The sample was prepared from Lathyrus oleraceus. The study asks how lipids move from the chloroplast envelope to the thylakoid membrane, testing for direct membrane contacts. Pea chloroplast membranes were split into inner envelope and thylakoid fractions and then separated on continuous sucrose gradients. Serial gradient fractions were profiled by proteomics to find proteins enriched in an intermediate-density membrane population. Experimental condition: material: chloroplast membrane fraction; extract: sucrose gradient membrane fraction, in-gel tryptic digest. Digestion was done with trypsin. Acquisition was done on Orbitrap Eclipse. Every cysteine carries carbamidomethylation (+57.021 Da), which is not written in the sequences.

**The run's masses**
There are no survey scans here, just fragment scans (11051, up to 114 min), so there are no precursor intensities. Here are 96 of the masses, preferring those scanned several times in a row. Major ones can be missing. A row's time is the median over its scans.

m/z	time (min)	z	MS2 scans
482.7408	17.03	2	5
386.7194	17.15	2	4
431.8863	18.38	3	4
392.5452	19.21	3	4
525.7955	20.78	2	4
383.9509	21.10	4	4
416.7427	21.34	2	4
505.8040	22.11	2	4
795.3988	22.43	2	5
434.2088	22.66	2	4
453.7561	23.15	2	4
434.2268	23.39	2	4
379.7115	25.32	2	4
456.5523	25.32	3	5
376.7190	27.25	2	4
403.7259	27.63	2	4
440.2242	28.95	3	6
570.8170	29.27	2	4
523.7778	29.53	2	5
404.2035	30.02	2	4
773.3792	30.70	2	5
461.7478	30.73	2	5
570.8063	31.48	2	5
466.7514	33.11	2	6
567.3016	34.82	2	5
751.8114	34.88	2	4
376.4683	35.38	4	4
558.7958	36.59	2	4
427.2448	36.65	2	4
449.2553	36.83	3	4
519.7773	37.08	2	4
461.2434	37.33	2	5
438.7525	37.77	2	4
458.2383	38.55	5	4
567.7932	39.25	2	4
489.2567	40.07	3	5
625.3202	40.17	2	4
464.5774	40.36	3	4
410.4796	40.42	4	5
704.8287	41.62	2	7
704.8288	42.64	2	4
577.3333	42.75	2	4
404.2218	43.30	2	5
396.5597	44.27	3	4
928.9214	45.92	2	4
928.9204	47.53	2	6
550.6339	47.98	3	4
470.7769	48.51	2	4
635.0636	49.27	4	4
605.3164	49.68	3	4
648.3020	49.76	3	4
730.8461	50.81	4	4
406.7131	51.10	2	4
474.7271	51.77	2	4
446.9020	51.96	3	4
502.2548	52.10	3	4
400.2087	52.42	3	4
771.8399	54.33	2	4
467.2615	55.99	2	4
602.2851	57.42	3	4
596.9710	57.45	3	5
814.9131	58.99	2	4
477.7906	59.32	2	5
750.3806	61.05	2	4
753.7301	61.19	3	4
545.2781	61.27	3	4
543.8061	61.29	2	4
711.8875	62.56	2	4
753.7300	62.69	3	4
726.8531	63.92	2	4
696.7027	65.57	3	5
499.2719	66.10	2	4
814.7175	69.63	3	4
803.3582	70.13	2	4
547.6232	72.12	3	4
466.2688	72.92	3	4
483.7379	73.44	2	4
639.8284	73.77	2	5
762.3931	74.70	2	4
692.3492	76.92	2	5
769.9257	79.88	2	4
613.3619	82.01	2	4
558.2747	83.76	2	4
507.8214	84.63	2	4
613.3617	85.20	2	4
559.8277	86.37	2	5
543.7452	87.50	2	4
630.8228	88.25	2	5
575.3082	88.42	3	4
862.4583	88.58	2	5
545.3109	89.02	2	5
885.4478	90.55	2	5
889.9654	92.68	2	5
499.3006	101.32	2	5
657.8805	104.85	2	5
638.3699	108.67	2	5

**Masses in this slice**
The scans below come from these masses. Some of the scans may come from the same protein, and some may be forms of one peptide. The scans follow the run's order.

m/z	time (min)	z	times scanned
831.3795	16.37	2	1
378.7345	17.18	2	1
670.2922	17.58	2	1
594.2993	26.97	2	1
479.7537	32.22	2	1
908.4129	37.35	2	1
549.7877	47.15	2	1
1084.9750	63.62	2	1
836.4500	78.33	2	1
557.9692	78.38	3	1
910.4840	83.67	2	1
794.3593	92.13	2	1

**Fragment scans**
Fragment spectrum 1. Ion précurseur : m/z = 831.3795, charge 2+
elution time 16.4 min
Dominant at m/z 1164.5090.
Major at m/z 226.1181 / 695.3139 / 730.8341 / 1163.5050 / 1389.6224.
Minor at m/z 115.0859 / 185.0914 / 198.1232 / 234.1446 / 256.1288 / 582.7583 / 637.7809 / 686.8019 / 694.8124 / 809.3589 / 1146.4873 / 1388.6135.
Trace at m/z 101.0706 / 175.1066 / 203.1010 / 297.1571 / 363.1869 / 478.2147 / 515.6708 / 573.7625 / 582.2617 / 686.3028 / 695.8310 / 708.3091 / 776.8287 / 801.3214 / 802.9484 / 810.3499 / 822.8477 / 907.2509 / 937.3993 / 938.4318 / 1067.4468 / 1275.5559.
Ions assigned:
y10 1163.5050
b2-H2O 185.0914
b3-H2O 256.1288
y12 2+ 694.8124
y11-NH3 2+ 637.7809
y7 809.3589
y10-NH3 1146.4873
y2 234.1446
y12 1388.6135
y12-NH3 2+ 686.3028
APQ internal 297.1571
y10 2+ 582.2617
b2 203.1010
y4 478.2147
y3 363.1869
y6 708.3091
y8 937.3993
a2 175.1066
Q immonium 101.0706
Potential peptides:
  TTAPQPEQTTEDESK, probability 99%
Protein: Uncharacterized protein (KIW84_074231, A0A9D4VT82)

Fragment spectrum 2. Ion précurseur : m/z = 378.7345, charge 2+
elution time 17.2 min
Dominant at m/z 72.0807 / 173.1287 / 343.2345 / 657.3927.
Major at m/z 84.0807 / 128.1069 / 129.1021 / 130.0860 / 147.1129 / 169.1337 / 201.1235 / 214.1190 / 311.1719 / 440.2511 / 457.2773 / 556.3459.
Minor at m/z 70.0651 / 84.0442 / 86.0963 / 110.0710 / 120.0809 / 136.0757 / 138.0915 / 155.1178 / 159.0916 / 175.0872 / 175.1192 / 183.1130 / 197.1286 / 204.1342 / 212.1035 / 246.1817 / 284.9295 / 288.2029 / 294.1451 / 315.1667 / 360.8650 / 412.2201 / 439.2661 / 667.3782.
Ions assigned:
y3 343.2345
V immonium 72.0807
a2 173.1287
y6 657.3927
y4 457.2773
y5 556.3459
y1 147.1129
K-NH3 immonium 84.0807
PV-CO internal 169.1337
b2 201.1235
VNP internal 311.1719
y1-H2O 129.1021
y1-NH3 130.0860
VN internal 214.1190
y4-NH3 440.2511
PV internal 197.1286
P immonium 70.0651
b2-H2O 183.1130
TVN internal 315.1667
y2 246.1817
y4-H2O 439.2661
NP internal 212.1035
TVNP internal 412.2201
Potential peptides:
  VTVNPVK, probability 99%
Protein: C-terminal processing peptidase (KIW84_063777, A0A9D4WAS5)

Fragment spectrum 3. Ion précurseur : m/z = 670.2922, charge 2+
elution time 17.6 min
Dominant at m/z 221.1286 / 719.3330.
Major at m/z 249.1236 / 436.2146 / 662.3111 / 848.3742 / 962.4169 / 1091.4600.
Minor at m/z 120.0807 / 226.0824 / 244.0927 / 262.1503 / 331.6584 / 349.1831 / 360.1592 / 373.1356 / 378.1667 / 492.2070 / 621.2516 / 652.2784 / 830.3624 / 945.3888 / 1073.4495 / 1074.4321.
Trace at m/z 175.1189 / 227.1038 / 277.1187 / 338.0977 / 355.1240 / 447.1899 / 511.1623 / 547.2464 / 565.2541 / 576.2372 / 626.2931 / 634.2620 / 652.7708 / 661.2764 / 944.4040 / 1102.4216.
Ions assigned:
a2 221.1286
y7 719.3330
y9 962.4169
y10 1091.4600
y6 662.3111
b2 249.1236
y8 848.3742
y4 436.2146
y10-NH3 1074.4321
y10-H2O 1073.4495
b3 378.1667
F immonium 120.0807
EN internal 244.0927
EN-H2O internal 226.0824
b5 621.2516
y3 349.1831
y9-NH3 945.3888
y8-H2O 830.3624
y6 2+ 331.6584
b3-H2O 360.1592
ENE internal 373.1356
b4 492.2070
y2 262.1503
y1 175.1189
FE internal 277.1187
ENE-H2O internal 355.1240
y5-H2O 547.2464
y9-H2O 944.4040
PE internal 227.1038
y5 565.2541
Potential peptides:
  TFENEGPESSSR, probability 99%
Protein: Cytochrome P450 (KIW84_076379, A0A9D4VZ97)

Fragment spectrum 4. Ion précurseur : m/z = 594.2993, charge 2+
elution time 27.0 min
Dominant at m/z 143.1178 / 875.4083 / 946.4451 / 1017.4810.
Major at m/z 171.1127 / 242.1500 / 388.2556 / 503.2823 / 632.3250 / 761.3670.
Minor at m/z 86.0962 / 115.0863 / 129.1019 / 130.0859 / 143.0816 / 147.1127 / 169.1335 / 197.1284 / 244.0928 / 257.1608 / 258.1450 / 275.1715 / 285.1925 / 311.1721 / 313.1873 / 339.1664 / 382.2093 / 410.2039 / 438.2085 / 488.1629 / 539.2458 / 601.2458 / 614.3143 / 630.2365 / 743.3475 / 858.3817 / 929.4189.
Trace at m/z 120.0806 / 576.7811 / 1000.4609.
Ions assigned:
a2 143.1178
y7 875.4083
y8 946.4451
y9 1017.4810
b3 242.1500
b2 171.1127
y6 761.3670
y5 632.3250
y4 503.2823
y3 388.2556
y7-NH3 858.3817
y2 275.1715
L/I immonium 86.0962
y2-NH3 258.1450
y1 147.1127
AA-CO internal 115.0863
NEED internal 488.1629
b5-NH3 410.2039
y7 2+ 438.2085
y2-H2O 257.1608
y8-NH3 929.4189
a4 285.1925
b4 313.1873
y1-H2O 129.1019
y1-NH3 130.0859
AA internal 143.0816
NE internal 244.0928
b6-NH3 539.2458
y5-H2O 614.3143
y9-NH3 1000.4609
Potential peptides:
  GLAANEEDLQK, probability 99%
Protein: Plastid-lipid-associated protein 6 (KIW84_063637, A0A9D5A532)

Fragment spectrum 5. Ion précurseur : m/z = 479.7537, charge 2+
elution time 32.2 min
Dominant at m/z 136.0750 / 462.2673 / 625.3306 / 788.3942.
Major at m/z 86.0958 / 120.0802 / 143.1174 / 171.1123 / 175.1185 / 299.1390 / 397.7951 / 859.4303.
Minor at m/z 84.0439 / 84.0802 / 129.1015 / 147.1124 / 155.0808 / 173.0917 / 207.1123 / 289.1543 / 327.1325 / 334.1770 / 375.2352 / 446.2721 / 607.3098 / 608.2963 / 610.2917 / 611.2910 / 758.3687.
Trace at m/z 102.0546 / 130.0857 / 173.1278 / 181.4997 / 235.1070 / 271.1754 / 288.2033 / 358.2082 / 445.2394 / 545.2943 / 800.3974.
Ions assigned:
y6 788.3942
Y immonium 136.0750
y5 625.3306
y4 462.2673
a2 143.1174
y7 859.4303
b2 171.1123
YY-CO internal 299.1390
y1 175.1185
L/I immonium 86.0958
y3 375.2352
AY-CO internal 207.1123
b3 334.1770
YY internal 327.1325
y4-NH3 445.2394
AY internal 235.1070
y3-NH3 358.2082
y2 288.2033
y2-NH3 271.1754
Potential peptides:
  VAYYSSIR, probability 99%
Protein: Cytochrome P450 (KIW84_076379, A0A9D4VZ97)

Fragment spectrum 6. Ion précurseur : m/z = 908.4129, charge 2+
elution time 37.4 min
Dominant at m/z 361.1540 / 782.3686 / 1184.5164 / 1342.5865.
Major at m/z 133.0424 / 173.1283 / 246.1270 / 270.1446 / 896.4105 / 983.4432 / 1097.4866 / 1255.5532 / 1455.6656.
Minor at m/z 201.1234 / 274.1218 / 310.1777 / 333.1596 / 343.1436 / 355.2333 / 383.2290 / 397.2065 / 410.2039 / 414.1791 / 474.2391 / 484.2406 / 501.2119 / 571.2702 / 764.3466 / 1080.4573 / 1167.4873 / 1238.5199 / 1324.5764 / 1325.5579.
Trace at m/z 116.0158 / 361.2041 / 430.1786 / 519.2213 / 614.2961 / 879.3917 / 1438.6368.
Ions assigned:
y13 1342.5865
y7 782.3686
b3 361.1540
y11 1184.5164
y12 1255.5532
C(cam) immonium 133.0424
y10 1097.4866
y9 983.4432
LC-CO internal 246.1270
y14 1455.6656
y8 896.4105
a2 173.1283
y13-NH3 1325.5579
LC internal 274.1218
b3-H2O 343.1436
y13-H2O 1324.5764
y4 484.2406
b2 201.1234
y3 397.2065
y11-NH3 1167.4873
y5 571.2702
b4 474.2391
a3 333.1596
y10-NH3 1080.4573
y12-NH3 1238.5199
y2 310.1777
y14-NH3 1438.6368
y8-NH3 879.3917
b6-H2O 614.2961
Potential peptides:
  SLCISASNSNPNSSSYK, probability 99%
Protein: Cytochrome P450 monooxygenase 28 (KIW84_010534, A0A9D4YPN0)

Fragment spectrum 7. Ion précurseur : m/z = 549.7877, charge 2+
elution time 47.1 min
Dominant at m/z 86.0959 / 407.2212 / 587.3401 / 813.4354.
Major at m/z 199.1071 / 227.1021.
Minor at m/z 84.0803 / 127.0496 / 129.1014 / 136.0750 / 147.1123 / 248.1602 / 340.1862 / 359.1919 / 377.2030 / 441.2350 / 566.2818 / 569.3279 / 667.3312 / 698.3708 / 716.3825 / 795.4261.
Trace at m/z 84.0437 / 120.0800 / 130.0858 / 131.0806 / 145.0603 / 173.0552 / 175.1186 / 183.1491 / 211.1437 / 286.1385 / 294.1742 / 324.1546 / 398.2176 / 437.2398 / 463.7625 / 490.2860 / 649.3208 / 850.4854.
Ions assigned:
y5 587.3401
y7 813.4354
L/I immonium 86.0959
y7 2+ 407.2212
PE internal 227.1021
PE-CO internal 199.1071
IPE internal 340.1862
y2 248.1602
PEPLE internal 566.2818
y6 716.3825
y1-H2O 129.1014
y5-H2O 569.3279
y6-H2O 698.3708
PEPLET internal 667.3312
y1 147.1123
K-NH3 immonium 84.0803
y3-H2O 359.1919
y7-H2O 795.4261
PLET internal 441.2350
y3 377.2030
IPEP internal 437.2398
y1-NH3 130.0858
IP-CO internal 183.1491
y5 2+ 294.1742
y8 2+ 463.7625
E-H2O immonium 84.0437
b2 173.0552
y4 490.2860
PEP internal 324.1546
IP internal 211.1437
y7-H2O 2+ 398.2176
b3 286.1385
a2 145.0603
Potential peptides:
  GDIPEPLETK, probability 99%
Protein: Protein PLASTID TRANSCRIPTIONALLY ACTIVE 10 (KIW84_054056, A0A9D5AHM6)

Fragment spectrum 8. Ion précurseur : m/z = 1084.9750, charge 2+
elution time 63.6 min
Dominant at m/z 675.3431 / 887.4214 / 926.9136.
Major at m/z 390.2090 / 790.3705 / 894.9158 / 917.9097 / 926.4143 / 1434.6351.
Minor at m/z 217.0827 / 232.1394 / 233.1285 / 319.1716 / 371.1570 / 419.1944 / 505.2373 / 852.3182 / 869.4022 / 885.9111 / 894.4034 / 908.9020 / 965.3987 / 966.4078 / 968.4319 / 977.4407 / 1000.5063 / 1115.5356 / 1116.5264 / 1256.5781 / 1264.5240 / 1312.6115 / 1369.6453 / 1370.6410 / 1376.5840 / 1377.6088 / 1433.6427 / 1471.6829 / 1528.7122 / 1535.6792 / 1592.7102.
Ions assigned: no assignments
Potential peptides: no confident match

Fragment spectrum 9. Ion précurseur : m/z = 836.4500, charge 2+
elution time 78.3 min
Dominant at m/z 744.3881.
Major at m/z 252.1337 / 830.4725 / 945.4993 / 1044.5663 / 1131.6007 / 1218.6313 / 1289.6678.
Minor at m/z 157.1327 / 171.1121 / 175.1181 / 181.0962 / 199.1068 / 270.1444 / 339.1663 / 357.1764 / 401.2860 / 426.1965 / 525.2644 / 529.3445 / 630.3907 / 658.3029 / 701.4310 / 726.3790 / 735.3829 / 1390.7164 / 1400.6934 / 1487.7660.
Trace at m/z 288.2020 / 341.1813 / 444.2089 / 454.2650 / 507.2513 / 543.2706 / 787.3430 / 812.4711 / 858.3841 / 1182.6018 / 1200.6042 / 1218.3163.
Ions assigned:
y14 2+ 744.3881
y8 945.4993
y11 1218.6313
y12 1289.6678
y10 1131.6007
y9 1044.5663
y7 830.4725
PTA-H2O internal 252.1337
y6 701.4310
y13 1390.7164
y14-H2O 2+ 735.3829
a2 157.1327
y14 1487.7660
PT internal 199.1068
PTAS internal 357.1764
PT-H2O internal 181.0962
PT-CO internal 171.1121
y5 630.3907
PTA internal 270.1444
y1 175.1181
y3 401.2860
y4 529.3445
y2 288.2020
PTASS internal 444.2089
b5 454.2650
Potential peptides:
  AIPTASSVDEATQILR, probability 99%
Protein: Methyltransferase domain-containing protein (KIW84_073689, A0A9D4VQQ2)

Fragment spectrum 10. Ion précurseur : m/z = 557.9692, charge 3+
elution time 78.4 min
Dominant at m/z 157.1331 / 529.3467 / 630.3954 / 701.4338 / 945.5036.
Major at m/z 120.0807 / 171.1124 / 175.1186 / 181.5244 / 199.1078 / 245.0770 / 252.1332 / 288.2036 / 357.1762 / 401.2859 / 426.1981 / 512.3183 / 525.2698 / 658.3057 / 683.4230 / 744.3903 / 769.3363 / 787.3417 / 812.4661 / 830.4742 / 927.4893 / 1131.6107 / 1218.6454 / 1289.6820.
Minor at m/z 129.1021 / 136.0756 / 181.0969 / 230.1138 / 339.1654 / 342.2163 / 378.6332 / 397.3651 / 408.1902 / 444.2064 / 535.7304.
Same neutral mass as scan 9, at another charge and at about the same time. The peaks in common include scan 9's y5, y6, y7, y8, y10, y11, y12 and y14 2+.
Ions assigned:
y5 630.3954
a2 157.1331
y8 945.5036
y4 529.3467
y6 701.4338
y1 175.1186
y7 830.4742
y3 401.2859
y2 288.2036
y14 2+ 744.3903
y8-H2O 927.4893
PT-CO internal 171.1124
y11 1218.6454
y12 1289.6820
y6-H2O 683.4230
DE internal 245.0770
PT internal 199.1078
y7-H2O 812.4661
PTAS internal 357.1762
y10 1131.6107
y4-NH3 512.3183
y6-H2O 2+ 342.2163
TQ internal 230.1138
PT-H2O internal 181.0969
Potential peptides:
  AIPTASSVDEATQILR, probability 99%
Protein: Methyltransferase domain-containing protein (KIW84_073689, A0A9D4VQQ2)

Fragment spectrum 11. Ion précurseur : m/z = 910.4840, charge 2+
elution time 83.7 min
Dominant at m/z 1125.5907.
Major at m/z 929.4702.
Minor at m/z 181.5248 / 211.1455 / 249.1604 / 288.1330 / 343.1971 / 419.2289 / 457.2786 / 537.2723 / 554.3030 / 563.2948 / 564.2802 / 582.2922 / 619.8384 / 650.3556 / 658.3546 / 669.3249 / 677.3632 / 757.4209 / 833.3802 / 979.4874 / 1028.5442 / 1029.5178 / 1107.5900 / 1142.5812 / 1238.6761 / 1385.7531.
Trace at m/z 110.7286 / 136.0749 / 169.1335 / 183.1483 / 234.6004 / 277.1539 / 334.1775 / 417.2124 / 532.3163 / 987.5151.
Ions assigned:
y11 1125.5907
y9 929.4702
y12 1238.6761
b6-H2O 677.3632
b5-H2O 564.2802
a2 249.1604
y7 757.4209
GTFL internal 419.2289
y3-NH3 343.1971
y11-H2O 2+ 554.3030
y4 457.2786
y11 2+ 563.2948
y13 1385.7531
y6 658.3546
y12 2+ 619.8384
y10 1028.5442
LP internal 211.1455
b5 582.2922
y11-H2O 1107.5900
LP-CO internal 183.1483
b3 334.1775
b4-H2O 417.2124
b2 277.1539
Y immonium 136.0749
Potential peptides:
  LYGTFLPVGDVNSPNVK, probability 99%
Protein: Copper chaperone (KIW84_074344, A0A9D4VTZ0)

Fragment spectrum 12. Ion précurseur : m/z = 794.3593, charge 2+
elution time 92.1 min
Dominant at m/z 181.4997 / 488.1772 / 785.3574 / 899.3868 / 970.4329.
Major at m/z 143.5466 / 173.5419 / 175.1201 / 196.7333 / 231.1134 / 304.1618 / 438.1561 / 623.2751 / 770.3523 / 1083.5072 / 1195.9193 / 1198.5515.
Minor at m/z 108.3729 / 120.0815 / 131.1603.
Ions assigned:
y8 970.4329
prec-H2O 2+ 785.3574
y7 899.3868
b4-NH3 488.1772
y6 770.3523
y2 304.1618
y9 1083.5072
y5 623.2751
y10 1198.5515
y1 175.1201
F immonium 120.0815
Potential peptides:
  QFNDLAEFFGDER, probability 99%
Protein: Cytochrome P450 monooxygenase 28 (KIW84_010534, A0A9D4YPN0)

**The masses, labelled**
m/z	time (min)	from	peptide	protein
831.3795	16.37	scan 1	TTAPQPEQTTEDESK	Uncharacterized protein (A0A9D4VT82)
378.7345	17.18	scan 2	VTVNPVK	C-terminal processing peptidase (A0A9D4WAS5)
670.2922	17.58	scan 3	TFENEGPESSSR	Cytochrome P450 (A0A9D4VZ97)
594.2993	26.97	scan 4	GLAANEEDLQK	Plastid-lipid-associated protein 6 (A0A9D5A532)
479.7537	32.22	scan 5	VAYYSSIR	Cytochrome P450 (A0A9D4VZ97)
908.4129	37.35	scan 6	SLCISASNSNPNSSSYK	Cytochrome P450 monooxygenase 28 (A0A9D4YPN0)
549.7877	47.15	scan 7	GDIPEPLETK	Protein PLASTID TRANSCRIPTIONALLY ACTIVE 10 (A0A9D5AHM6)
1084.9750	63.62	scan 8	unknown	-
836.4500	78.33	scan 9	AIPTASSVDEATQILR	Methyltransferase domain-containing protein (A0A9D4VQQ2)
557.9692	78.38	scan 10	AIPTASSVDEATQILR	Methyltransferase domain-containing protein (A0A9D4VQQ2)
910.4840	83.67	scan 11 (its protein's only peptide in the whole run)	LYGTFLPVGDVNSPNVK	Copper chaperone (A0A9D4VTZ0) (rests on one peptide)
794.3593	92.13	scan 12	QFNDLAEFFGDER	Cytochrome P450 monooxygenase 28 (A0A9D4YPN0)

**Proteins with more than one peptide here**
- Scans 3 and 5: 2 peptides of Cytochrome P450 (KIW84_076379, A0A9D4VZ97). These scans cover residues 155-162 and 205-216 of its 517 residues.
- Scans 6 and 12: 2 peptides of Cytochrome P450 monooxygenase 28 (KIW84_010534, A0A9D4YPN0). These scans cover residues 114-130 and 254-266 of its 301 residues.